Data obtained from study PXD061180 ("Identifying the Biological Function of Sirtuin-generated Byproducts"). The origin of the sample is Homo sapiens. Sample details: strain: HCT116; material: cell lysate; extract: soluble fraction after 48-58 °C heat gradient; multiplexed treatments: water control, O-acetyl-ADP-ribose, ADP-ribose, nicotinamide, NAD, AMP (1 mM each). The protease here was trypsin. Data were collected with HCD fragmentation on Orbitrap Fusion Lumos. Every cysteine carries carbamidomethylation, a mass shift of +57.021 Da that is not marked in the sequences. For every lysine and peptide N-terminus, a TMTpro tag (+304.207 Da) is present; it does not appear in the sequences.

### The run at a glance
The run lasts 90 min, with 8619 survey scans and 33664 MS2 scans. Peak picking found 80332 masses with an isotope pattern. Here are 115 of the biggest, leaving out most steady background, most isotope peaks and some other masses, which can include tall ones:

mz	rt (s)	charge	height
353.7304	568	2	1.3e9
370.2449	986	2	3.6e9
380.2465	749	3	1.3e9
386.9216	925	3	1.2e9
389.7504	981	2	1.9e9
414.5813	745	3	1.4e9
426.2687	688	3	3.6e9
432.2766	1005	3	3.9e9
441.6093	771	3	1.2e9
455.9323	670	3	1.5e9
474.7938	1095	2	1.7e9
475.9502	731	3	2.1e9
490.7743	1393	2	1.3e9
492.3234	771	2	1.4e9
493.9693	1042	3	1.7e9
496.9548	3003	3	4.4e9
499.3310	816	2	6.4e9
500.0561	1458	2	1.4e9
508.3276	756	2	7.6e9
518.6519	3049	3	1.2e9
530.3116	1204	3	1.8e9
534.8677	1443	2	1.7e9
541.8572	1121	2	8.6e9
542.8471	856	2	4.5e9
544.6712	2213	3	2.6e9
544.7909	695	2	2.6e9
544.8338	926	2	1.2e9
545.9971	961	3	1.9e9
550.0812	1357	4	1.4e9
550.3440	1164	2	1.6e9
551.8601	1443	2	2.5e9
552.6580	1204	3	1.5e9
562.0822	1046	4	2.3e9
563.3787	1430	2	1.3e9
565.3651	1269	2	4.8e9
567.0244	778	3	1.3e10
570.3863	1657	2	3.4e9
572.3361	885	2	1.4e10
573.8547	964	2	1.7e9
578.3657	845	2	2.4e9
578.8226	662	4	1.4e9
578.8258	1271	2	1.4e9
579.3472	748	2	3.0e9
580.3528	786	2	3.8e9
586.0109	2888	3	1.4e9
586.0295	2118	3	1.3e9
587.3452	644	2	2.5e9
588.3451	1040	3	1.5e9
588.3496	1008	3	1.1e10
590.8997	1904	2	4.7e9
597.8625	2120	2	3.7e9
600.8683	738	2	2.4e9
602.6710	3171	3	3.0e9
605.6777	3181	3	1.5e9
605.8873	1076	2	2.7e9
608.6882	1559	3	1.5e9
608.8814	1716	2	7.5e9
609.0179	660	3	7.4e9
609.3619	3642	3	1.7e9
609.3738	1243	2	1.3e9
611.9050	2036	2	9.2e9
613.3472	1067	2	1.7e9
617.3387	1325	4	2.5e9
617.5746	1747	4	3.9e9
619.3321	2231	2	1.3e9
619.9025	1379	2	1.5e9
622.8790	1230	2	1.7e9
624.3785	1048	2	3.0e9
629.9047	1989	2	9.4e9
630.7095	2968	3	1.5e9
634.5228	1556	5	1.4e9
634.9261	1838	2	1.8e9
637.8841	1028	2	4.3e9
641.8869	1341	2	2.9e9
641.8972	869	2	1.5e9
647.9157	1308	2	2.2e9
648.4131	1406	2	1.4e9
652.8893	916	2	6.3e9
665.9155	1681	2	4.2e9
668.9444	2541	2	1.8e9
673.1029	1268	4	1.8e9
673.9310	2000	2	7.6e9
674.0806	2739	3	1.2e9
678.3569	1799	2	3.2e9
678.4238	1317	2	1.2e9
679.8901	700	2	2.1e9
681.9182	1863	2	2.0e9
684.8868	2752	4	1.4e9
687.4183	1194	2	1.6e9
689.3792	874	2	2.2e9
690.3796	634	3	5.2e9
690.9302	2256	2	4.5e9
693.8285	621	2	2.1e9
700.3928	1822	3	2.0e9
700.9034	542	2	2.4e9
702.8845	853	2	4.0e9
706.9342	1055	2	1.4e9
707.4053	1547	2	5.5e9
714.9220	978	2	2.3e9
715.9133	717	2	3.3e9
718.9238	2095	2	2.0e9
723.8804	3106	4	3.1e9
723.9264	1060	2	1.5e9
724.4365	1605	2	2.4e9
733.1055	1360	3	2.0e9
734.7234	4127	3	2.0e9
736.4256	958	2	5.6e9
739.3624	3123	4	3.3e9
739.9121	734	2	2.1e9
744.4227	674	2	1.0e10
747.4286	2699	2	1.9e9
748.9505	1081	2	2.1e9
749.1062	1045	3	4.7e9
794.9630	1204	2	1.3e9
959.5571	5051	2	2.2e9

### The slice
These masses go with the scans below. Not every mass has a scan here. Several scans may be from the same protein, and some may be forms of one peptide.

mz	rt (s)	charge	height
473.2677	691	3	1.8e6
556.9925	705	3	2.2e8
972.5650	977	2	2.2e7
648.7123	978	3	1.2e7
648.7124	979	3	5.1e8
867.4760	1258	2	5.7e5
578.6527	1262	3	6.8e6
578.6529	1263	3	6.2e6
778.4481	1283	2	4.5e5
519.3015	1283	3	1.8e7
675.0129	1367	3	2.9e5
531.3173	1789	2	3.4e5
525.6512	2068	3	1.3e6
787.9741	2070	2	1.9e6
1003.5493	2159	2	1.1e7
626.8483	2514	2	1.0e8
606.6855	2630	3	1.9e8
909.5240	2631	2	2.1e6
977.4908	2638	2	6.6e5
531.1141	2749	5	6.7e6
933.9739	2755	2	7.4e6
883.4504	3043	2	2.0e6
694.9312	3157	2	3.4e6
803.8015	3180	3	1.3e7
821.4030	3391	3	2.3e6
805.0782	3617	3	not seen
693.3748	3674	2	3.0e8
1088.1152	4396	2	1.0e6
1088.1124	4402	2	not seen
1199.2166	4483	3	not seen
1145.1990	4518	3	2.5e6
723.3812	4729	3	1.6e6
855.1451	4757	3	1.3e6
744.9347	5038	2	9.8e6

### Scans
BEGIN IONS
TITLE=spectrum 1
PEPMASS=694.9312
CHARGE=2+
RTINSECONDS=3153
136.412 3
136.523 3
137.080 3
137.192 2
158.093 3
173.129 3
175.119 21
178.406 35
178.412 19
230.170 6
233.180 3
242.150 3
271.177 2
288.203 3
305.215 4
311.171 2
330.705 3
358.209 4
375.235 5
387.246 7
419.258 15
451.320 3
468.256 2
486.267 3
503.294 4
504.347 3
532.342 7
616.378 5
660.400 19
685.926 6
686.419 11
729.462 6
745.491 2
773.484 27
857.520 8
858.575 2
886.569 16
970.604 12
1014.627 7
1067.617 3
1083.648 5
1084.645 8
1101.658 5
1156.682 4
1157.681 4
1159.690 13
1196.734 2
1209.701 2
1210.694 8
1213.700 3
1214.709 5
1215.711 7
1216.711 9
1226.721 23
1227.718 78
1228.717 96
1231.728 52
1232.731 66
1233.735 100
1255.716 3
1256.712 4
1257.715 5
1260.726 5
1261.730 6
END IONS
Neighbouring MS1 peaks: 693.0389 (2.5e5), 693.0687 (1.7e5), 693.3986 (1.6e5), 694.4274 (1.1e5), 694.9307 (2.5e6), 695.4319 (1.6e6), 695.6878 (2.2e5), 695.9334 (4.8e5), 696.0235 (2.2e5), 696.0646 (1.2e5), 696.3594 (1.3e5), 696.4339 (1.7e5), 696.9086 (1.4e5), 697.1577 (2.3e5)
Peptide call: NLQLIQSIR (confidence 99%)
Labelled peaks: 175.119 = y1 +R, 288.203 = y2 +I, 375.235 = y3 +S, 503.294 = y4 +Q, 616.378 = y5 +I, 729.462 = y6 +L, 857.520 = y7 +Q, 970.604 = y8 +L, 419.258 = b1 +N, 532.342 = b2 +L, 660.400 = b3 +Q, 773.484 = b4 +L, 886.569 = b5 +I, 1014.627 = b6 +Q, 1101.658 = b7 +S, 158.093 = y1-NH3, 271.177 = y2-NH3, 358.209 = y3-NH3, 486.267 = y4-NH3, 1083.648 = b7-H2O, 1196.734 = b8-H2O, 504.347 = a2, 745.491 = a4, 858.575 = a5, 685.926 = precursor-H2O++, 686.419 = precursor-NH3++, 305.215 = intact tag

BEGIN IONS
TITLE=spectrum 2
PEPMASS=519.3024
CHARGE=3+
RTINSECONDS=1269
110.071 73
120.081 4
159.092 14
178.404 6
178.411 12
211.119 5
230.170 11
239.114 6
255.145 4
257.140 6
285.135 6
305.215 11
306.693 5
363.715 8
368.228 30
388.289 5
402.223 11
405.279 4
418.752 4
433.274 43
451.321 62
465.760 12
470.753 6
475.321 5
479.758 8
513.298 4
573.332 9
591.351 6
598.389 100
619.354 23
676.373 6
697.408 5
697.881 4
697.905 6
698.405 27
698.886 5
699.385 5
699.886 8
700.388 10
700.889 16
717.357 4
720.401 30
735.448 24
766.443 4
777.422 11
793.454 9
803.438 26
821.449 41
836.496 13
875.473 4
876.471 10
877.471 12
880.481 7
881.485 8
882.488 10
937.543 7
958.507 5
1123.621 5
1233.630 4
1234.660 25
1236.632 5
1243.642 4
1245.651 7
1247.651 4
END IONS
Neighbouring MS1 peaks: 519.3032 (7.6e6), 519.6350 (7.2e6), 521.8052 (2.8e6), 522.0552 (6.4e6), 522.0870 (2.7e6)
Peptide call: QWTTHFK (confidence 99%)
Labelled peaks: 451.321 = y1 +K, 598.389 = y2 +F, 735.448 = y3 +H, 368.228 = y3++, 836.496 = y4 +T, 418.752 = y4++, 937.543 = y5 +T, 1123.621 = y6 +W, 433.274 = b1 +Q, 619.354 = b2 +W, 720.401 = b3 +T, 821.449 = b4 +T, 958.507 = b5 +H, 479.758 = b5++, 803.438 = b4-H2O, 470.753 = b5-H2O++, 405.279 = a1, 793.454 = a4, 513.298 = precursor-H2O+++, 211.119 = int. TH-CO, 239.114 = int. TH, 257.140 = int. HF-CO, 285.135 = int. HF, 110.071 = immonium H, 120.081 = immonium F, 159.092 = immonium W, 305.215 = intact tag

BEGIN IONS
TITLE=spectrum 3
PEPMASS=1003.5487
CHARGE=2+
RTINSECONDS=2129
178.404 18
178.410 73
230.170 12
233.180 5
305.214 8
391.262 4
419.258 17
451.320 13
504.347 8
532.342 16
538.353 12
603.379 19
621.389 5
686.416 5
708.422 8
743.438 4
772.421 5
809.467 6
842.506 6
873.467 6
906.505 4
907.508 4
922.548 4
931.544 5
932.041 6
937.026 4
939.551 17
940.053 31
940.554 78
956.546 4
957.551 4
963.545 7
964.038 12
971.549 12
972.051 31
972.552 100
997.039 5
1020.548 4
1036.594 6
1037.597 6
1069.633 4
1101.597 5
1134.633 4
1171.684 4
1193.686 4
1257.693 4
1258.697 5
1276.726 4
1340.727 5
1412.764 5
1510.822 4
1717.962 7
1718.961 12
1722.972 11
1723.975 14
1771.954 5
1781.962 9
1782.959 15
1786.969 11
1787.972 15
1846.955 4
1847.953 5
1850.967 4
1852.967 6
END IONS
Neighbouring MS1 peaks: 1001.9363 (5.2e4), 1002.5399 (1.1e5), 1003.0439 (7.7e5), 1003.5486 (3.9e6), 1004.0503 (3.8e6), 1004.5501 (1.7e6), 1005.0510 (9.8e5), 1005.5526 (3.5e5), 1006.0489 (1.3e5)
Peptide call: NLAM(ox)GVNLTSM(ox)SK (confidence 90%)
Labelled peaks: 451.320 = y1 +K, 538.353 = y2 +S, 772.421 = y4 +SM(ox), 873.467 = y5 +T, 419.258 = b1 +N, 532.342 = b2 +L, 603.379 = b3 +A, 906.505 = b6 +M(ox)GV, 1020.548 = b7 +N, 621.389 = y3-CH4SO, 708.422 = y4-CH4SO, 809.467 = y5-CH4SO, 922.548 = y6-CH4SO, 1036.594 = y7-CH4SO, 686.416 = b4-CH4SO, 743.438 = b5-CH4SO, 842.506 = b6-CH4SO, 956.546 = b7-CH4SO, 1069.633 = b8-CH4SO, 391.262 = a1, 504.347 = a2, 971.549 = precursor-CH4SO++, 305.214 = intact tag, 957.551 = b7-CH4SO 13C, 1037.597 = y7-CH4SO 13C

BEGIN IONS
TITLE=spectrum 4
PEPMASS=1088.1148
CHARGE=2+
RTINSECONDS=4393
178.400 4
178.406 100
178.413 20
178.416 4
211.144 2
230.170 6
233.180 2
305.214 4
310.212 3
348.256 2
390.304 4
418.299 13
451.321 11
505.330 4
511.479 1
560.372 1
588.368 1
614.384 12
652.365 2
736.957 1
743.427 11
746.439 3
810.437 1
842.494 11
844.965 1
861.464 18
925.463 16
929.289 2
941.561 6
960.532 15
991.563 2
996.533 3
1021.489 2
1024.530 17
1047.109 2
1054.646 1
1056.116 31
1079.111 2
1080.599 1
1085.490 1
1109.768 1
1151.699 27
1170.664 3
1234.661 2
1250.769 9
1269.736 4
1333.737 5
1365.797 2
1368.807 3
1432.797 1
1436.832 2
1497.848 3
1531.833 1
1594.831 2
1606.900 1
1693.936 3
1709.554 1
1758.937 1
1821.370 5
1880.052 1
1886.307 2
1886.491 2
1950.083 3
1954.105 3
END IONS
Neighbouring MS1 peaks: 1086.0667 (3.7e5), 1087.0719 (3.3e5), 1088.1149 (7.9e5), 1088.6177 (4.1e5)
Peptide call: LSM(ox)SADVPLVVEYK (confidence 99%)
Labelled peaks: 451.321 = y1 +K, 614.384 = y2 +Y, 743.427 = y3 +E, 842.494 = y4 +V, 941.561 = y5 +V, 1054.646 = y6 +L, 1151.699 = y7 +P, 1250.769 = y8 +V, 1365.797 = y9 +D, 1436.832 = y10 +A, 418.299 = b1 +L, 505.330 = b2 +S, 652.365 = b3 +M(ox), 810.437 = b5 +SA, 925.463 = b6 +D, 1024.530 = b7 +V, 1234.661 = b9 +PL, 1333.737 = b10 +V, 1432.797 = b11 +V, 1606.900 = y12-CH4SO, 1693.936 = y13-CH4SO, 588.368 = b3-CH4SO, 746.439 = b5-CH4SO, 861.464 = b6-CH4SO, 960.532 = b7-CH4SO, 1170.664 = b9-CH4SO, 1269.736 = b10-CH4SO, 1368.807 = b11-CH4SO, 1497.848 = b12-CH4SO, 390.304 = a1, 996.533 = a7, 1056.116 = precursor-CH4SO++, 1079.111 = precursor-H2O++, 310.212 = int. VPL, 305.214 = intact tag

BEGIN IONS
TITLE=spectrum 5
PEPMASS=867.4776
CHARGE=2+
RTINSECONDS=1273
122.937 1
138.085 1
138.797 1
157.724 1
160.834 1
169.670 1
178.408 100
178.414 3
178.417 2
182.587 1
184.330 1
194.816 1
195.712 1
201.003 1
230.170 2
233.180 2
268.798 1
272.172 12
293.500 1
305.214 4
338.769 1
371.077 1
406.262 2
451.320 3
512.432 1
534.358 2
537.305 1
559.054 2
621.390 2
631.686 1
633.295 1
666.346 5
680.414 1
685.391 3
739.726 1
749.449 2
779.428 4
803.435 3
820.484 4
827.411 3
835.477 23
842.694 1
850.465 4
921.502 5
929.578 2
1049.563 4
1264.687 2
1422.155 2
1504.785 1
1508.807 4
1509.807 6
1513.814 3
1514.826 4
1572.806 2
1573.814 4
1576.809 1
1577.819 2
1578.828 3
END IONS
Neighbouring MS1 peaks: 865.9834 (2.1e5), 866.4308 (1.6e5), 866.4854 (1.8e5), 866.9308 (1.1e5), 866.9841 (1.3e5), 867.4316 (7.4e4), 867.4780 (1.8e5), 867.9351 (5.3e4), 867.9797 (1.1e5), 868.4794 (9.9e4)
Peptide call: TMELAAQSM(ox)K (confidence 90%)
Labelled peaks: 451.320 = y1 +K, 685.391 = y3 +SM(ox), 406.262 = b1 +T, 537.305 = b2 +M, 666.346 = b3 +E, 779.428 = b4 +L, 850.465 = b5 +A, 921.502 = b6 +A, 1049.563 = b7 +Q, 534.358 = y2-CH4SO, 621.390 = y3-CH4SO, 749.449 = y4-CH4SO, 820.484 = y5-CH4SO, 1264.687 = y9-CH4SO, 835.477 = precursor-CH4SO++, 305.214 = intact tag

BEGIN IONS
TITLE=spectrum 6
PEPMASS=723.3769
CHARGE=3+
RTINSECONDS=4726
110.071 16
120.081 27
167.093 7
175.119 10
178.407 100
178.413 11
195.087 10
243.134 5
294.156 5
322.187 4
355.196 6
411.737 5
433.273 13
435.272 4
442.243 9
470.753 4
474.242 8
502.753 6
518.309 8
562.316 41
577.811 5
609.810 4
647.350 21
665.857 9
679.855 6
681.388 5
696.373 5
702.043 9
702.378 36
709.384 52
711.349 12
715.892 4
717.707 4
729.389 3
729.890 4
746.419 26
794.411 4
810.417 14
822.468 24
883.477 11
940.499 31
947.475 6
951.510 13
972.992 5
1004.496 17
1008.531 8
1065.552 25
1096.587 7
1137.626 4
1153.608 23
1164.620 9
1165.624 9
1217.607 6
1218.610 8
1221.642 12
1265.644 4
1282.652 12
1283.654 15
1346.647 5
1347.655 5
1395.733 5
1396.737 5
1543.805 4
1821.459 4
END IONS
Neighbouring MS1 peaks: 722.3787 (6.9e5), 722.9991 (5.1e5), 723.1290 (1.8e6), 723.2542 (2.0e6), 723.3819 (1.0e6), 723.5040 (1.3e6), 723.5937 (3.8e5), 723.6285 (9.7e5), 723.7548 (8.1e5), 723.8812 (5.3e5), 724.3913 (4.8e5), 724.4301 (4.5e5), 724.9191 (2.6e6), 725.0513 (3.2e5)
Peptide call: QEFLEGGVGHVEM(ox)LFR (confidence 99%)
Labelled peaks: 175.119 = y1 +R, 322.187 = y2 +F, 435.272 = y3 +L, 711.349 = y5 +EM(ox), 810.417 = y6 +V, 947.475 = y7 +H, 474.242 = y7++, 1004.496 = y8 +G, 502.753 = y8++, 1217.607 = y11 +GGV, 1346.647 = y12 +E, 433.273 = b1 +Q, 562.316 = b2 +E, 709.384 = b3 +F, 822.468 = b4 +L, 951.510 = b5 +E, 1008.531 = b6 +G, 1065.552 = b7 +G, 1164.620 = b8 +V, 1221.642 = b9 +G, 679.855 = b10++ +H, 729.389 = b11++ +V, 518.309 = y4-CH4SO, 647.350 = y5-CH4SO, 746.419 = y6-CH4SO, 883.477 = y7-CH4SO, 442.243 = y7-CH4SO++, 940.499 = y8-CH4SO, 470.753 = y8-CH4SO++, 1096.587 = y10-CH4SO, 1153.608 = y11-CH4SO, 1282.652 = y12-CH4SO, 1395.733 = y13-CH4SO, 681.388 = a3, 702.043 = precursor-CH4SO+++, 167.093 = int. GH-CO, 195.087 = int. GH, 243.134 = int. LE, 294.156 = int. VGH, 110.071 = immonium H, 120.081 = immonium F, 729.890 = b11++ 13C, 1165.624 = b8 13C, 1218.610 = y11 13C, 1283.654 = y12-CH4SO 13C, 1347.655 = y12 13C, 1396.737 = y13-CH4SO 13C

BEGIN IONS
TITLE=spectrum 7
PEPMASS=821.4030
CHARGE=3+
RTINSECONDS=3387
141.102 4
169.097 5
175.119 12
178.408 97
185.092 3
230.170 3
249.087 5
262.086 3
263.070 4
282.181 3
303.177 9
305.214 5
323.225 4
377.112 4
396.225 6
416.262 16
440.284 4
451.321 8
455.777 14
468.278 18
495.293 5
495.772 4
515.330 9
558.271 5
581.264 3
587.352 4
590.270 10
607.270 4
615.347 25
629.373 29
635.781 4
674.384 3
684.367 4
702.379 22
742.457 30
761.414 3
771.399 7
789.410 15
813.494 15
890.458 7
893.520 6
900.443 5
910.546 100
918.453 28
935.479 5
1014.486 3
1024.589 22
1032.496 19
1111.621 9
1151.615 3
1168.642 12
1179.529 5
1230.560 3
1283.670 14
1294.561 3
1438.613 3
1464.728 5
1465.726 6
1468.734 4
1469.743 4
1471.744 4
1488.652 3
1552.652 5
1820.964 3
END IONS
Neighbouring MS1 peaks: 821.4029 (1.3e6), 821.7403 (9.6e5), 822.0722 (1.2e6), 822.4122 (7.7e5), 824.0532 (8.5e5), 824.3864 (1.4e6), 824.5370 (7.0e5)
Peptide call: YFSSENM(ox)DGSNPALNVLQR (confidence 99%)
Labelled peaks: 175.119 = y1 +R, 303.177 = y2 +Q, 416.262 = y3 +L, 515.330 = y4 +V, 629.373 = y5 +N, 742.457 = y6 +L, 813.494 = y7 +A, 910.546 = y8 +P, 455.777 = y8++, 1024.589 = y9 +N, 1111.621 = y10 +S, 1168.642 = y11 +G, 1283.670 = y12 +D, 468.278 = b1 +Y, 615.347 = b2 +F, 702.379 = b3 +S, 789.410 = b4 +S, 918.453 = b5 +E, 1032.496 = b6 +N, 1179.529 = b7 +M(ox), 1294.561 = b8 +D, 1438.613 = b10 +GS, 1552.652 = b11 +N, 893.520 = y8-NH3, 1151.615 = y11-NH3, 684.367 = b3-H2O, 771.399 = b4-H2O, 900.443 = b5-H2O, 1014.486 = b6-H2O, 1230.560 = b8-CH4SO, 1488.652 = b11-CH4SO, 440.284 = a1, 587.352 = a2, 674.384 = a3, 761.414 = a4, 890.458 = a5, 141.102 = int. PA-CO, 169.097 = int. PA, 262.086 = int. NM(ox), 263.070 = int. M(ox)D, 282.181 = int. PAL, 377.112 = int. NM(ox)D, 396.225 = int. NPAL, 495.293 = int. PALNV, 305.214 = intact tag

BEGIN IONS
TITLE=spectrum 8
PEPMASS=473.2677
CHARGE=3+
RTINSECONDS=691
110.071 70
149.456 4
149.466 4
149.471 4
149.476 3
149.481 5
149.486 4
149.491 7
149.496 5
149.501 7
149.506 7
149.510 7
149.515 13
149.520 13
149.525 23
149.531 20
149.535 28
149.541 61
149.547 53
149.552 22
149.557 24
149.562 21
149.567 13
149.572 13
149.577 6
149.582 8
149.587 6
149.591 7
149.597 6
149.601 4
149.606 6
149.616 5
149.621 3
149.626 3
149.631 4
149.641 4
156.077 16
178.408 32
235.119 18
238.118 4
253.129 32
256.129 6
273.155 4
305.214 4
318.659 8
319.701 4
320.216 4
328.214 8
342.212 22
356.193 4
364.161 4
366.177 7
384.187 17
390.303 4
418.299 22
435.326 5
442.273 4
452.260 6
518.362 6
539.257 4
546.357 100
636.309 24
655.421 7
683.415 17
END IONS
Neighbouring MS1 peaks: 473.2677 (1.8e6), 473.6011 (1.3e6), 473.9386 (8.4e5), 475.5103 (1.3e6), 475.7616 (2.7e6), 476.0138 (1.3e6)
Peptide call: LQHVPGTQPH (confidence 99%)
Labelled peaks: 156.077 = y1 +H, 253.129 = y2 +P, 539.257 = y5 +GTQ, 636.309 = y6 +P, 318.659 = y6++, 418.299 = b1 +L, 546.357 = b2 +Q, 683.415 = b3 +H, 342.212 = b3++, 235.119 = y2-H2O, 364.161 = y3-NH3, 390.303 = a1, 518.362 = a2, 655.421 = a3, 238.118 = int. PGT-H2O, 256.129 = int. PGT, 384.187 = int. PGTQ, 110.071 = immonium H, 305.214 = intact tag

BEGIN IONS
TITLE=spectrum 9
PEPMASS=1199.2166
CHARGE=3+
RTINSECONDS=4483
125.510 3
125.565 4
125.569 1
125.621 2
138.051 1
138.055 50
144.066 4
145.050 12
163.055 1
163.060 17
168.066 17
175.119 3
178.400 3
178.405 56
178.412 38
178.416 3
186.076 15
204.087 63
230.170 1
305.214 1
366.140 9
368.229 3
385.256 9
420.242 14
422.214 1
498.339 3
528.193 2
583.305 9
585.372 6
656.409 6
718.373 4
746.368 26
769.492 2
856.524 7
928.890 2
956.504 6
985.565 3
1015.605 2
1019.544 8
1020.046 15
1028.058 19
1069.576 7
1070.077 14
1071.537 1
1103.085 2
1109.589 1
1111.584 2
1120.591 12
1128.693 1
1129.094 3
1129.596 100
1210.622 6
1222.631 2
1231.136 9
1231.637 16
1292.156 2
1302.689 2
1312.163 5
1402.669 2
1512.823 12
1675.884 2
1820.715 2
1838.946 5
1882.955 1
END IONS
Peptide call: DYYPIN(HexNAc2Hex7)ESLASLPLR (confidence 90%)
Labelled peaks: 175.119 = y1 +R, 385.256 = y3 +PL, 498.339 = y4 +L, 585.372 = y5 +S, 656.409 = y6 +A, 769.492 = y7 +L, 856.524 = y8 +S, 985.565 = y9 +E, 420.242 = b1 +D, 583.305 = b2 +Y, 746.368 = b3 +Y, 956.504 = b5 +PI, 368.229 = y3-NH3, 718.373 = a3, 138.055 = ox HexNAc fragment, 144.066 = ox HexNAc fragment, 168.066 = ox HexNAc-2H2O, 186.076 = ox HexNAc-H2O, 204.087 = ox HexNAc, 366.140 = ox HexHexNAc, 528.193 = ox Hex2HexNAc, 1028.058 = Y0++, 1129.596 = Y1++, 1231.136 = Y2++, 1312.163 = Y3++, 305.214 = intact tag, 1231.637 = Y2++ 13C

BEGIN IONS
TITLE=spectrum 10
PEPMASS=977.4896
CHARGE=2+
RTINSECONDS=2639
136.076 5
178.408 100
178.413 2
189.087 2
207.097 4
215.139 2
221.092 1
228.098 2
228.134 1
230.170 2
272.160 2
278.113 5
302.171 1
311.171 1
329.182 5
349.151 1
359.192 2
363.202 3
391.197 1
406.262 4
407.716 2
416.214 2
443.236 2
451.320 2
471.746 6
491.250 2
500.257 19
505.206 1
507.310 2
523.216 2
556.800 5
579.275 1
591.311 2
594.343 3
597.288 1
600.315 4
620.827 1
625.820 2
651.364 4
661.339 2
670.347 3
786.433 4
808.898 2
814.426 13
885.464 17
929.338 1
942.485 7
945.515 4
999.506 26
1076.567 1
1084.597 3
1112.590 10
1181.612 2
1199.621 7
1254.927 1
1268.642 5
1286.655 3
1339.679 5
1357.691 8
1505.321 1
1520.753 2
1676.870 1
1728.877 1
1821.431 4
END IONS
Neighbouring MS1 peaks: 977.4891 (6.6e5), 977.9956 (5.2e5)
Peptide call: TTSGYAGGLSSAYGGLTS (confidence 99%)
Labelled peaks: 207.097 = y2 +TS, 597.288 = y6, 406.262 = b1 +T, 507.310 = b2 +T, 594.343 = b3 +S, 651.364 = b4 +G, 814.426 = b5 +Y, 885.464 = b6 +A, 942.485 = b7 +G, 999.506 = b8 +G, 1112.590 = b9 +L, 1199.621 = b10 +S, 1286.655 = b11 +S, 1357.691 = b12 +A, 1520.753 = b13 +Y, 189.087 = y2-H2O, 302.171 = y3-H2O, 359.192 = y4-H2O, 416.214 = y5-H2O, 579.275 = y6-H2O, 1181.612 = b10-H2O, 1268.642 = b11-H2O, 1339.679 = b12-H2O, 786.433 = a5, 1084.597 = a9, 228.134 = int. GGL, 272.160 = int. GLT, 278.113 = int. YGG, 329.182 = int. GGLT, 349.151 = int. GYAG, 391.197 = int. YGGL, 136.076 = immonium Y

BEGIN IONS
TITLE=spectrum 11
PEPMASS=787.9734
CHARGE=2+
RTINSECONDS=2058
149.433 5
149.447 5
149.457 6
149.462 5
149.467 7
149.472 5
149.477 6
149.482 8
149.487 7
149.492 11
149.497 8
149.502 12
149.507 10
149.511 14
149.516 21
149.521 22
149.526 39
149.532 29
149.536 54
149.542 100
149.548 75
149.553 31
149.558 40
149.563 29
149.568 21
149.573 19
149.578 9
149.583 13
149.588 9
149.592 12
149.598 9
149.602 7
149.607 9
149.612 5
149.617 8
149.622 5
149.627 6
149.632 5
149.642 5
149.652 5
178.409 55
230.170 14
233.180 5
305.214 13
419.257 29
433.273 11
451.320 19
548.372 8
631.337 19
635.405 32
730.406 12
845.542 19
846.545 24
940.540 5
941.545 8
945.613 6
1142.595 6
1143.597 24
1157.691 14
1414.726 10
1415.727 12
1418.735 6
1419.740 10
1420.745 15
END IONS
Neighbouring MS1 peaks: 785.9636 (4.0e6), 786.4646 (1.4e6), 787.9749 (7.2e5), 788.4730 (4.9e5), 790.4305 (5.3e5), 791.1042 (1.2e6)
Peptide call: NPDVPLPSK (confidence 90%)
Labelled peaks: 451.320 = y1 +K, 635.405 = y3 +PS, 845.542 = y5 +PL, 419.257 = b1 +N, 631.337 = b3 +PD, 730.406 = b4 +V, 940.540 = b6 +PL, 305.214 = intact tag

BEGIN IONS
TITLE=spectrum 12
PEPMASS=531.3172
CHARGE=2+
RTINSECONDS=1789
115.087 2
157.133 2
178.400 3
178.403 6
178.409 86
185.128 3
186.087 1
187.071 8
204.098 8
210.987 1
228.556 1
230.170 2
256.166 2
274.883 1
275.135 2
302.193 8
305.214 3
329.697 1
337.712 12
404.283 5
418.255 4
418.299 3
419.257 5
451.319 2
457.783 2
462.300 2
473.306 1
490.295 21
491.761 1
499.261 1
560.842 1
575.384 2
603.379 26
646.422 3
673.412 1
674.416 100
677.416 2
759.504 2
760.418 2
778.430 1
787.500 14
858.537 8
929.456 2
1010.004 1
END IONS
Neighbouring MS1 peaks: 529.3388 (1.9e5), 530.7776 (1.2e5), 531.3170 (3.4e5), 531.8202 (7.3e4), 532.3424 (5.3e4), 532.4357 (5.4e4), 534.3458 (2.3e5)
Peptide call: NALAIAAN (confidence 99%)
Labelled peaks: 204.098 = y2 +AN, 275.135 = y3 +A, 419.257 = b1 +N, 490.295 = b2 +A, 603.379 = b3 +L, 674.416 = b4 +A, 787.500 = b5 +I, 858.537 = b6 +A, 186.087 = y2-H2O, 187.071 = y2-NH3, 462.300 = a2, 575.384 = a3, 646.422 = a4, 759.504 = a5, 157.133 = int. AL-CO, 185.128 = int. AL, 256.166 = int. ALA, 305.214 = intact tag

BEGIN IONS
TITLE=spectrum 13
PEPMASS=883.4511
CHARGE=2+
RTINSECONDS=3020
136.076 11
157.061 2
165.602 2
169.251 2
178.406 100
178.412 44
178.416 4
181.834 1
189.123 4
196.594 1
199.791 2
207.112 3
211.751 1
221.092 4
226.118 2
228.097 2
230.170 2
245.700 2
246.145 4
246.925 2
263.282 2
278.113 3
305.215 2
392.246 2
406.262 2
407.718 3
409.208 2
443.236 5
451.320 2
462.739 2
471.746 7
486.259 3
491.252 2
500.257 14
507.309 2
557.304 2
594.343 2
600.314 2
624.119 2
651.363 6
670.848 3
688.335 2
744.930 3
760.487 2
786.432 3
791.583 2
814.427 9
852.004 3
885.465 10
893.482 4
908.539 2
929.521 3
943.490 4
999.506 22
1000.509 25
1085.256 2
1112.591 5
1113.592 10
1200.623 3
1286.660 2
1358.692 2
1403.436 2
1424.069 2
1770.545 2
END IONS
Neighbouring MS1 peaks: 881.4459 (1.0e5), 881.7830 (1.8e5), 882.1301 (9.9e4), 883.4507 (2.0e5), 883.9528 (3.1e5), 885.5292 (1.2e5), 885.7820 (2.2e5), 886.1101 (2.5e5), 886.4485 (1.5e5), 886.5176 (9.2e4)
Compared with scan 10, this peptide measures about 188.08 Da lighter. Shared peaks include scan 10's b2, b3, b4, b5, b6, b8, b9 and b11. Moved by the same mass: that scan's y6 to 409.208 (y4 here).
Peptide call: TTSGYAGGLSSAYGGL (confidence 99%)
Labelled peaks: 189.123 = y2 +GL, 246.145 = y3 +G, 409.208 = y4 +Y, 406.262 = b1 +T, 507.309 = b2 +T, 594.343 = b3 +S, 651.363 = b4 +G, 814.427 = b5 +Y, 885.465 = b6 +A, 999.506 = b8 +GG, 1112.591 = b9 +L, 1286.660 = b11 +SS, 786.432 = a5, 278.113 = int. YGG, 136.076 = immonium Y, 305.215 = intact tag, 1000.509 = b8 13C

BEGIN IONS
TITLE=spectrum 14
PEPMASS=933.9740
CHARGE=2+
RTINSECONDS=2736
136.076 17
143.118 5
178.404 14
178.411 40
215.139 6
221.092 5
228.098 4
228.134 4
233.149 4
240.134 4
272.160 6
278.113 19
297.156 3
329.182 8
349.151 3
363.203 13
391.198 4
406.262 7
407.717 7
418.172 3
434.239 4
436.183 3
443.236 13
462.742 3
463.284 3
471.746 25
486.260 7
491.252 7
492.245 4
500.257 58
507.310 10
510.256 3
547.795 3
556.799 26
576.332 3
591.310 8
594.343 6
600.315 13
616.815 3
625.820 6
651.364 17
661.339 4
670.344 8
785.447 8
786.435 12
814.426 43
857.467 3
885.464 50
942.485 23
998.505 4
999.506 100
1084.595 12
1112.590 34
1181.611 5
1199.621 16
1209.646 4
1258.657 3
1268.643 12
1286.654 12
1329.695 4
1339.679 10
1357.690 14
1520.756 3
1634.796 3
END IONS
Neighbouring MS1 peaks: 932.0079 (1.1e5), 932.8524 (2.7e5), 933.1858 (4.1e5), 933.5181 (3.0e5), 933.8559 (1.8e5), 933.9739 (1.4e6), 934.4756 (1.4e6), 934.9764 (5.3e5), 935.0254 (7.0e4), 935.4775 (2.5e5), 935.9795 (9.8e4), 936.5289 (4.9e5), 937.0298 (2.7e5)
Relative to scan 10, the neutral mass is about 87.03 Da lighter. Shared peaks include that scan's b6, b7, b8, b9, b10, b11, b12 and b13. Shifted by that mass: that scan's y6 to 510.256 (y5 here).
Peptide call: TTSGYAGGLSSAYGGLT (confidence 99%)
Labelled peaks: 233.149 = y2 +LT, 510.256 = y5 +YGG, 406.262 = b1 +T, 507.310 = b2 +T, 594.343 = b3 +S, 651.364 = b4 +G, 814.426 = b5 +Y, 885.464 = b6 +A, 942.485 = b7 +G, 999.506 = b8 +G, 1112.590 = b9 +L, 1199.621 = b10 +S, 1286.654 = b11 +S, 1357.690 = b12 +A, 1520.756 = b13 +Y, 1634.796 = b15 +GG, 215.139 = y2-H2O, 272.160 = y3-H2O, 329.182 = y4-H2O, 492.245 = y5-H2O, 576.332 = b3-H2O, 1181.611 = b10-H2O, 1268.643 = b11-H2O, 1339.679 = b12-H2O, 786.435 = a5, 857.467 = a6, 1084.595 = a9, 1258.657 = a11, 1329.695 = a12, 221.092 = int. GY, 228.134 = int. GGL, 278.113 = int. YGG, 349.151 = int. GYAG, 391.198 = int. YGGL, 136.076 = immonium Y

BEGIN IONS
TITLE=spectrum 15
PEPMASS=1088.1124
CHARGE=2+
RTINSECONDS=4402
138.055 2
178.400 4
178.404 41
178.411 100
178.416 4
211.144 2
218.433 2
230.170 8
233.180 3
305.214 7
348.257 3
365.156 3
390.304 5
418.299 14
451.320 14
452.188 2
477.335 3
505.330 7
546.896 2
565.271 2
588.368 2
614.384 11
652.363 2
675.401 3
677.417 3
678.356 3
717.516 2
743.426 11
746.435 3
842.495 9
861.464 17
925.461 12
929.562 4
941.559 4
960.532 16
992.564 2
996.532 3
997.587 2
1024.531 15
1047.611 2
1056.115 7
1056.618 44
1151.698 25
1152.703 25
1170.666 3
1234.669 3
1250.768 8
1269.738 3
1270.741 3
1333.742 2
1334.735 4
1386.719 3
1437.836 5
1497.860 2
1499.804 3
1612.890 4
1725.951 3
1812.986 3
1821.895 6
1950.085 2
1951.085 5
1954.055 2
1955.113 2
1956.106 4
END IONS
Same precursor as scan 4 and at about the same time. Shared peaks include that scan's b10, y1, y2, y3, y4, y5, y7 and y8.
Peptide call: LSM(ox)SADVPLVVEYK (confidence 99%)
Labelled peaks: 451.320 = y1 +K, 614.384 = y2 +Y, 743.426 = y3 +E, 842.495 = y4 +V, 941.559 = y5 +V, 1151.698 = y7 +PL, 1250.768 = y8 +V, 418.299 = b1 +L, 505.330 = b2 +S, 652.363 = b3 +M(ox), 925.461 = b6 +SAD, 1024.531 = b7 +V, 1234.669 = b9 +PL, 1333.742 = b10 +V, 588.368 = b3-CH4SO, 675.401 = b4-CH4SO, 746.435 = b5-CH4SO, 861.464 = b6-CH4SO, 960.532 = b7-CH4SO, 1170.666 = b9-CH4SO, 1269.738 = b10-CH4SO, 390.304 = a1, 477.335 = a2, 996.532 = a7, 1056.115 = precursor-CH4SO++, 305.214 = intact tag, 1152.703 = y7 13C, 1270.741 = b10-CH4SO 13C

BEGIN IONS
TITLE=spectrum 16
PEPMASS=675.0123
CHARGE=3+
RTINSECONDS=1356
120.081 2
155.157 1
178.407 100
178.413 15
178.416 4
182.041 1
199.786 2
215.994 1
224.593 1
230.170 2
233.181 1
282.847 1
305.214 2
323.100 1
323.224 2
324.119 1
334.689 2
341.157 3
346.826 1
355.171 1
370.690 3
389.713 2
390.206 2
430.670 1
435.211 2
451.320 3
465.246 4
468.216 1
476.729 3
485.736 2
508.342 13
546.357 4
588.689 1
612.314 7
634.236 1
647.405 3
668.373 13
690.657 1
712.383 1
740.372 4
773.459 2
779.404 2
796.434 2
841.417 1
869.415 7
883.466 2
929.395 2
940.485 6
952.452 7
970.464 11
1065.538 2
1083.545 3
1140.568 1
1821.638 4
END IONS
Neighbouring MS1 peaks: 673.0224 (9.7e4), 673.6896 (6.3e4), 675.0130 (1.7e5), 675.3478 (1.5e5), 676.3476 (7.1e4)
Peptide call: CFQETIGSQCGK (confidence 99%)
Labelled peaks: 451.320 = y1 +K, 508.342 = y2 +G, 668.373 = y3 +C, 334.689 = y3++, 796.434 = y4 +Q, 883.466 = y5 +S, 940.485 = y6 +G, 465.246 = b1 +C, 612.314 = b2 +F, 740.372 = b3 +Q, 869.415 = b4 +E, 970.464 = b5 +T, 1083.545 = b6 +I, 1140.568 = b7 +G, 779.404 = y4-NH3, 390.206 = y4-NH3++, 952.452 = b5-H2O, 1065.538 = b6-H2O, 712.383 = a3, 841.417 = a4, 120.081 = immonium F, 305.214 = intact tag

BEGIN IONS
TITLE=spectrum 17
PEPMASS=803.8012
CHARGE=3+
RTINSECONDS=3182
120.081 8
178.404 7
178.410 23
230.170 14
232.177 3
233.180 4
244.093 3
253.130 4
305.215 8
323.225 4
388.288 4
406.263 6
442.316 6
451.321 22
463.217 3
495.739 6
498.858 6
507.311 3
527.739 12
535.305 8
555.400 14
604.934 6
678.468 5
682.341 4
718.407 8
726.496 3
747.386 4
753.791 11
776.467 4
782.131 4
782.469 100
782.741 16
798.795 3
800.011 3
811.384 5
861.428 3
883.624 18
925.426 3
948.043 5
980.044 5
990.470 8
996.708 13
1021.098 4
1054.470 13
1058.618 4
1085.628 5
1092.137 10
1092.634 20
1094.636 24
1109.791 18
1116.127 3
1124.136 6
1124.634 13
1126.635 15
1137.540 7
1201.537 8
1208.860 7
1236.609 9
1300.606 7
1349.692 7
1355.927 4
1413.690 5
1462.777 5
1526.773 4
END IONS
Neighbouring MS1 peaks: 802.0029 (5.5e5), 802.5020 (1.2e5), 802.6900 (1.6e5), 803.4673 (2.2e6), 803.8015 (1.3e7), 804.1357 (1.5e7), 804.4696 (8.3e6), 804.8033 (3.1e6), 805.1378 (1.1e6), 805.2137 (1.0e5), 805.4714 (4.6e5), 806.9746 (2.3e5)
Peptide call: TEM(ox)ENEFVLIKK (confidence 99%)
Labelled peaks: 451.321 = y1 +K, 883.624 = y2 +K, 442.316 = y2++, 996.708 = y3 +I, 498.858 = y3++, 1109.791 = y4 +L, 555.400 = y4++, 1208.860 = y5 +V, 604.934 = y5++, 1355.927 = y6 +F, 678.468 = y6++, 800.011 = y8++ +NE, 406.263 = b1 +T, 535.305 = b2 +E, 682.341 = b3 +M(ox), 811.384 = b4 +E, 925.426 = b5 +N, 1054.470 = b6 +E, 1201.537 = b7 +F, 1300.606 = b8 +V, 1413.690 = b9 +L, 1526.773 = b10 +I, 980.044 = b11++ +K, 747.386 = b4-CH4SO, 861.428 = b5-CH4SO, 990.470 = b6-CH4SO, 1137.540 = b7-CH4SO, 1236.609 = b8-CH4SO, 1349.692 = b9-CH4SO, 1462.777 = b10-CH4SO, 507.311 = a2, 782.469 = precursor-CH4SO+++, 120.081 = immonium F, 305.215 = intact tag

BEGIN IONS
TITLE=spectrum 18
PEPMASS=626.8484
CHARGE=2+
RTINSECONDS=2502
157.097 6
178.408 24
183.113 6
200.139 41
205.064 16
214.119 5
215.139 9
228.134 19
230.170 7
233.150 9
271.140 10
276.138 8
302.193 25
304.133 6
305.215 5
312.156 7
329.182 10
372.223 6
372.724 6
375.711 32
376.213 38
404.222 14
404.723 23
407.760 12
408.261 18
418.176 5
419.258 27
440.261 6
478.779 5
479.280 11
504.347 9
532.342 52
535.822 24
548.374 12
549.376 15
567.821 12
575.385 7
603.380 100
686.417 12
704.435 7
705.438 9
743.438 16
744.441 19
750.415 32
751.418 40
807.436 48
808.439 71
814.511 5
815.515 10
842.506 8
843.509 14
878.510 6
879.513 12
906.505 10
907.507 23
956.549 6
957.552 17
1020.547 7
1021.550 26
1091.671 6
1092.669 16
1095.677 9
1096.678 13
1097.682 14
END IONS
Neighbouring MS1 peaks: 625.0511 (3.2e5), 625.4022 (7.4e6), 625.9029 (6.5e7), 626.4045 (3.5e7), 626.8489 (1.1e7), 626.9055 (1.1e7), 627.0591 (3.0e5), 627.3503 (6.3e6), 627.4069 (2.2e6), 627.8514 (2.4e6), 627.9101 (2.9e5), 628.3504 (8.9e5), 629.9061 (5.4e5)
Against scan 3, the neutral mass is about 753.40 Da lighter. The peaks in common include scan 3's b1, b2, b3, b6 and b7.
Peptide call: NLAM(ox)GVNLT (confidence 99%)
Labelled peaks: 233.150 = y2 +LT, 419.258 = b1 +N, 532.342 = b2 +L, 603.380 = b3 +A, 750.415 = b4 +M(ox), 807.436 = b5 +G, 906.505 = b6 +V, 1020.547 = b7 +N, 215.139 = y2-H2O, 329.182 = y3-H2O, 686.417 = b4-CH4SO, 743.438 = b5-CH4SO, 842.506 = b6-CH4SO, 956.549 = b7-CH4SO, 504.347 = a2, 575.385 = a3, 878.510 = a6, 271.140 = int. GVN, 304.133 = int. M(ox)GV, 418.176 = int. M(ox)GVN, 305.215 = intact tag

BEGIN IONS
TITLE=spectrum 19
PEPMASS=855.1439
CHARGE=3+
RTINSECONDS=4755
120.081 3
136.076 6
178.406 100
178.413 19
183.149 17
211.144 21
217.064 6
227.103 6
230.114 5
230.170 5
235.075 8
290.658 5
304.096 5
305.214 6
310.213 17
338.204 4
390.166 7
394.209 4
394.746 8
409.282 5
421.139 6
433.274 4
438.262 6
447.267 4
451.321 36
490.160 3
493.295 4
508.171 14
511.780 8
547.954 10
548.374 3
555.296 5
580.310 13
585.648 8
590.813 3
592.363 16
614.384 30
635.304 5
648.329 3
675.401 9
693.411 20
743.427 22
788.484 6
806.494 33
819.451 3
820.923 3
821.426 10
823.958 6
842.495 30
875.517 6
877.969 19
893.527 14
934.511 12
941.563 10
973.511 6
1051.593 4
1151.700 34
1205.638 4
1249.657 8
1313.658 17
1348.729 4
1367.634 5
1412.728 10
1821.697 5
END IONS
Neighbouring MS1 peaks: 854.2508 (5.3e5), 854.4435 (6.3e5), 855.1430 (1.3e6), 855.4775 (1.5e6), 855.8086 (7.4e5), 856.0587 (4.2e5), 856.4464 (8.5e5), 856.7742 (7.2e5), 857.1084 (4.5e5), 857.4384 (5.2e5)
Against scan 4, the neutral mass is about 388.19 Da heavier. Recurring here: that scan's y1, y2, y3, y4, y5 and y7. Shifted by that mass: scan 4's b1 to 806.494 (b5 here), b2 to 893.527 (b6 here), b6 to 1313.658 (b10 here), b7 to 1412.728 (b11 here).
Peptide call: STVTLSM(ox)SADVPLVVEYK (confidence 99%)
Labelled peaks: 451.321 = y1 +K, 614.384 = y2 +Y, 743.427 = y3 +E, 842.495 = y4 +V, 941.563 = y5 +V, 1151.700 = y7 +PL, 493.295 = b2 +ST, 592.363 = b3 +V, 693.411 = b4 +T, 806.494 = b5 +L, 893.527 = b6 +S, 1313.658 = b10, 1412.728 = b11 +V, 675.401 = b4-H2O, 788.484 = b5-H2O, 875.517 = b6-H2O, 1249.657 = b10-CH4SO, 1348.729 = b11-CH4SO, 183.149 = int. PL-CO, 211.144 = int. PL, 217.064 = int. SM(ox)-H2O, 235.075 = int. SM(ox), 310.213 = int. VPL, 409.282 = int. VPLV, 421.139 = int. M(ox)SAD, 136.076 = immonium Y, 305.214 = intact tag

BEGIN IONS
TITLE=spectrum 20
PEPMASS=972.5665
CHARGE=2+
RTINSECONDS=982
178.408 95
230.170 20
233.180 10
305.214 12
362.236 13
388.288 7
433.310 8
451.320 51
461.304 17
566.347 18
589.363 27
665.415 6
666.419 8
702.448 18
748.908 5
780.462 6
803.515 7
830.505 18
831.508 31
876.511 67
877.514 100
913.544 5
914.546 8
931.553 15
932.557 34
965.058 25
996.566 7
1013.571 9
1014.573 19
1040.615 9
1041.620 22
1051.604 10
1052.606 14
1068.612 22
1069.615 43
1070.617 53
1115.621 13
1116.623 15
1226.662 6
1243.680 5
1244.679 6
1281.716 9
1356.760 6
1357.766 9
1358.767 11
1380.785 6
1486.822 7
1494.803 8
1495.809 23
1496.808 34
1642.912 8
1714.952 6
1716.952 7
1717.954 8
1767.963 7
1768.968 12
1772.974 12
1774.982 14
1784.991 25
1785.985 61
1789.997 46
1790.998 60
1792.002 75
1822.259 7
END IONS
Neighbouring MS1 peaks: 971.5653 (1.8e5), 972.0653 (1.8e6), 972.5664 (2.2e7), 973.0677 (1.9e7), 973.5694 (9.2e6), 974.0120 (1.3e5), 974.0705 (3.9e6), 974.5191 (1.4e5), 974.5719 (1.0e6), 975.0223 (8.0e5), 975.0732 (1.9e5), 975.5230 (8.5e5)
Peptide call: GVQLQTHPNVDK (confidence 99%)
Labelled peaks: 451.320 = y1 +K, 566.347 = y2 +D, 665.415 = y3 +V, 876.511 = y5 +PN, 1013.571 = y6 +H, 362.236 = b1 +G, 461.304 = b2 +V, 589.363 = b3 +Q, 702.448 = b4 +L, 830.505 = b5 +Q, 931.553 = b6 +T, 1068.612 = b7 +H, 913.544 = b6-H2O, 433.310 = a2, 1040.615 = a7, 305.214 = intact tag

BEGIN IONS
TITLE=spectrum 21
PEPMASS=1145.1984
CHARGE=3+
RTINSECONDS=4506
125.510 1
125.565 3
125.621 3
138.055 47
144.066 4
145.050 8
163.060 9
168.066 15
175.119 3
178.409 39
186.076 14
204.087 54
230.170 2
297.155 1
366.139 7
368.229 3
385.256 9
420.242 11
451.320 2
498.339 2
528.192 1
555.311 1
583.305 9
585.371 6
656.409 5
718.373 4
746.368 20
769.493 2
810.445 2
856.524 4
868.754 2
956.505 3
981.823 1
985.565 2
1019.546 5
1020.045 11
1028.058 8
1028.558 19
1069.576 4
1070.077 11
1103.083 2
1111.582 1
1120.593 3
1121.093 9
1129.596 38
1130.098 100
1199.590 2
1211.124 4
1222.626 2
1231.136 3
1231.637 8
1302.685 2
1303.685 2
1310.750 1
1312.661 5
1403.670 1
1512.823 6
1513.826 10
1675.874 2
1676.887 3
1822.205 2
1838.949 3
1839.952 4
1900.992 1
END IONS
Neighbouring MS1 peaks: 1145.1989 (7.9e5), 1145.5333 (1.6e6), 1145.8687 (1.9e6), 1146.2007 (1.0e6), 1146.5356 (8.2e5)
Peptide call: DYYPIN(HexNAc2Hex6)ESLASLPLR (confidence 90%)
Labelled peaks: 175.119 = y1 +R, 385.256 = y3 +PL, 498.339 = y4 +L, 585.371 = y5 +S, 656.409 = y6 +A, 769.493 = y7 +L, 856.524 = y8 +S, 985.565 = y9 +E, 420.242 = b1 +D, 583.305 = b2 +Y, 746.368 = b3 +Y, 956.505 = b5 +PI, 1199.590 = b7 +NE, 368.229 = y3-NH3, 555.311 = a2, 718.373 = a3, 138.055 = ox HexNAc fragment, 144.066 = ox HexNAc fragment, 168.066 = ox HexNAc-2H2O, 186.076 = ox HexNAc-H2O, 204.087 = ox HexNAc, 366.139 = ox HexHexNAc, 528.192 = ox Hex2HexNAc, 1028.058 = Y0++, 1129.596 = Y1++, 1231.136 = Y2++, 1028.558 = Y0++ 13C, 1130.098 = Y1++ 13C, 1231.637 = Y2++ 13C

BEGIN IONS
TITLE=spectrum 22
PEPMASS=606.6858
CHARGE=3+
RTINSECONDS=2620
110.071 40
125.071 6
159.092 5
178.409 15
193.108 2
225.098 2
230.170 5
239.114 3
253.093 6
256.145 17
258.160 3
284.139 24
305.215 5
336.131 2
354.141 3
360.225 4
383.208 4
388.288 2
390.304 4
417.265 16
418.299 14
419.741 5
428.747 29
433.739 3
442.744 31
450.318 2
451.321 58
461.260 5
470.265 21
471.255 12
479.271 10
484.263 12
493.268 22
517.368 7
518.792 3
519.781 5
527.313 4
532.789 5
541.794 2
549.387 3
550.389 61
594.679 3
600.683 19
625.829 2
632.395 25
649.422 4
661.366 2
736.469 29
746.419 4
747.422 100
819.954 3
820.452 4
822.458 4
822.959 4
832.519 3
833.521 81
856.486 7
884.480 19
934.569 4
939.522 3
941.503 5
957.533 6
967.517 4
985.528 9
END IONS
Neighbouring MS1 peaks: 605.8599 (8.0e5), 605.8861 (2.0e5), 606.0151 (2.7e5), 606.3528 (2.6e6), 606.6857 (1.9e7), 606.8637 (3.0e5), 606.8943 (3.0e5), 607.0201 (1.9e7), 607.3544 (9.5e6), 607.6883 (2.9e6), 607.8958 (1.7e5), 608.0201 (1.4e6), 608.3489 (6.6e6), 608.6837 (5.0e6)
Peptide call: IVDDHTPWVK (confidence 99%)
Labelled peaks: 451.321 = y1 +K, 550.389 = y2 +V, 736.469 = y3 +W, 833.521 = y4 +P, 417.265 = y4++, 934.569 = y5 +T, 418.299 = b1 +I, 517.368 = b2 +V, 632.395 = b3 +D, 747.422 = b4 +D, 884.480 = b5 +H, 442.744 = b5++, 985.528 = b6 +T, 493.268 = b6++, 541.794 = b7++ +P, 360.225 = y3-NH3++, 527.313 = y6-H2O++, 433.739 = b5-H2O++, 967.517 = b6-H2O, 484.263 = b6-H2O++, 532.789 = b7-H2O++, 625.829 = b8-H2O++, 390.304 = a1, 856.486 = a5, 957.533 = a6, 600.683 = precursor-H2O+++, 225.098 = int. DH-CO, 239.114 = int. HT, 253.093 = int. DH, 256.145 = int. PW-CO, 284.139 = int. PW, 336.131 = int. DHT-H2O, 354.141 = int. DHT, 383.208 = int. PWV, 110.071 = immonium H, 159.092 = immonium W, 305.215 = intact tag

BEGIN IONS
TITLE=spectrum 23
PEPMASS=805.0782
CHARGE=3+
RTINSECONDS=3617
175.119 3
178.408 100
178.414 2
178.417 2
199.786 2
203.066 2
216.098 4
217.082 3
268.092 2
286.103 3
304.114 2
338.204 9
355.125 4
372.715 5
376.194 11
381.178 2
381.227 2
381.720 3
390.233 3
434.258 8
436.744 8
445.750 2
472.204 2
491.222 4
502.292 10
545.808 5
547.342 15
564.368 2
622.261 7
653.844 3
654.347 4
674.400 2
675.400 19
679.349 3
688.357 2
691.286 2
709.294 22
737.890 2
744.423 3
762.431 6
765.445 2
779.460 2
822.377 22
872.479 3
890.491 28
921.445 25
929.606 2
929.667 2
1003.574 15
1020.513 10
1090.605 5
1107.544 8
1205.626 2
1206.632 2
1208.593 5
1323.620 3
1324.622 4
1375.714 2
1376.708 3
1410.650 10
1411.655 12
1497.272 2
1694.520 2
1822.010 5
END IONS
Peptide call: ELQSQISDTSVVLSMDNSR (confidence 99%)
Labelled peaks: 175.119 = y1 +R, 376.194 = y3 +NS, 491.222 = y4 +D, 622.261 = y5 +M, 709.294 = y6 +S, 822.377 = y7 +L, 921.445 = y8 +V, 1020.513 = y9 +V, 1107.544 = y10 +S, 1208.593 = y11 +T, 1323.620 = y12 +D, 1410.650 = y13 +S, 434.258 = b1 +E, 547.342 = b2 +L, 675.400 = b3 +Q, 762.431 = b4 +S, 890.491 = b5 +Q, 1003.574 = b6 +I, 1090.605 = b7 +S, 1205.626 = b8 +D, 691.286 = y6-H2O, 744.423 = b4-H2O, 872.479 = b5-H2O, 1375.714 = b10-H2O, 203.066 = int. SD, 216.098 = int. QS, 217.082 = int. DT, 286.103 = int. SDT-H2O, 304.114 = int. SDT, 1206.632 = b8 13C, 1324.622 = y12 13C, 1376.708 = b10-H2O 13C, 1411.655 = y13 13C

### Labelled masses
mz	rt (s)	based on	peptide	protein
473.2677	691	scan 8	LQHVPGTQPH	ZNG1E (or a close relative)
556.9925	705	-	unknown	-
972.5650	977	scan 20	GVQLQTHPNVDK	ARCN1
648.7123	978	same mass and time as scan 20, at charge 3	GVQLQTHPNVDK	ARCN1
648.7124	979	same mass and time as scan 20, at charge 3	GVQLQTHPNVDK	ARCN1
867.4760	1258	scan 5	TMELAAQSM(ox)K	CHMP4A
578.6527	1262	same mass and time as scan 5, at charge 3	TMELAAQSM(ox)K	CHMP4A
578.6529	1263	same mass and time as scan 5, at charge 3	TMELAAQSM(ox)K	CHMP4A
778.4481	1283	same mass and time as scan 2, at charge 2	QWTTHFK	ZNG1E (or a close relative)
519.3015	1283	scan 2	QWTTHFK	ZNG1E (or a close relative)
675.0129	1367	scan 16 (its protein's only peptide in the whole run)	CFQETIGSQCGK	LTBP1 (rests on one peptide)
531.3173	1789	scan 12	NALAIAAN	TRIP12
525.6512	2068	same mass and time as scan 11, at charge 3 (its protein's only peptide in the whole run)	NPDVPLPSK	CIC (rests on one peptide)
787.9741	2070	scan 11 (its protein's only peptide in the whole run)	NPDVPLPSK	CIC (rests on one peptide)
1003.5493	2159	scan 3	NLAM(ox)GVNLTSM(ox)SK	PCNA
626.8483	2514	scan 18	NLAM(ox)GVNLT	PCNA
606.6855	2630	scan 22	IVDDHTPWVK	CLPTM1
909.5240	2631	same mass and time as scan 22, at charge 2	IVDDHTPWVK	CLPTM1
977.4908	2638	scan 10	TTSGYAGGLSSAYGGLTS	KRT8 (or a close relative)
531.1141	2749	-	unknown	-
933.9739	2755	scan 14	TTSGYAGGLSSAYGGLT	KRT8 (or a close relative)
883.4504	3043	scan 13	TTSGYAGGLSSAYGGL	KRT8 (or a close relative)
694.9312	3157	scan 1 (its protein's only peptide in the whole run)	NLQLIQSIR	ZNF598 (rests on one peptide)
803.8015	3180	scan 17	TEM(ox)ENEFVLIKK	KRT8 (or a close relative)
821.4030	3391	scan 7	YFSSENM(ox)DGSNPALNVLQR	TRIP12
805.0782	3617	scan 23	ELQSQISDTSVVLSMDNSR	KRT8 (or a close relative)
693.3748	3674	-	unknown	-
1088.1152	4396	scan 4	LSM(ox)SADVPLVVEYK	PCNA
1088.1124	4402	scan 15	LSM(ox)SADVPLVVEYK	PCNA
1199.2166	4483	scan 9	DYYPIN(HexNAc2Hex7)ESLASLPLR	CLPTM1
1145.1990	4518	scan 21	DYYPIN(HexNAc2Hex6)ESLASLPLR	CLPTM1
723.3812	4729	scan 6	QEFLEGGVGHVEM(ox)LFR	WDR45B
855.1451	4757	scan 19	STVTLSM(ox)SADVPLVVEYK	PCNA
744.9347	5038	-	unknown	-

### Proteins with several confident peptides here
- Scans 2 and 8: 2 peptides of Zinc-regulated GTPase metalloprotein activator 1E (ZNG1E, Q5RIA9). These scans cover residues 260-269 and 383-389 of its 395 residues. Each could also come from a close relative.
- Scans 3, 4, 15, 18 and 19: 4 peptides of Proliferating cell nuclear antigen (PCNA, P12004). These scans cover residues 65-77 and 223-240 of its 261 residues.
- Scans 7 and 12: 2 peptides of E3 ubiquitin-protein ligase TRIP12 (TRIP12, Q14669). These scans cover residues 580-587 and 1104-1122 of its 1992 residues.
- Scans 9, 21 and 22: 2 peptides of Putative lipid scramblase CLPTM1 (CLPTM1, O96005). These scans cover residues 246-255 and 290-304 of its 669 residues.
- Scans 10, 13, 14, 17 and 23: 5 peptides of Keratin, type II cytoskeletal 8 (KRT8, P05787). These scans cover residues 187-198, 234-252 and 415-432 of its 483 residues. 1 of the peptides could also come from a close relative.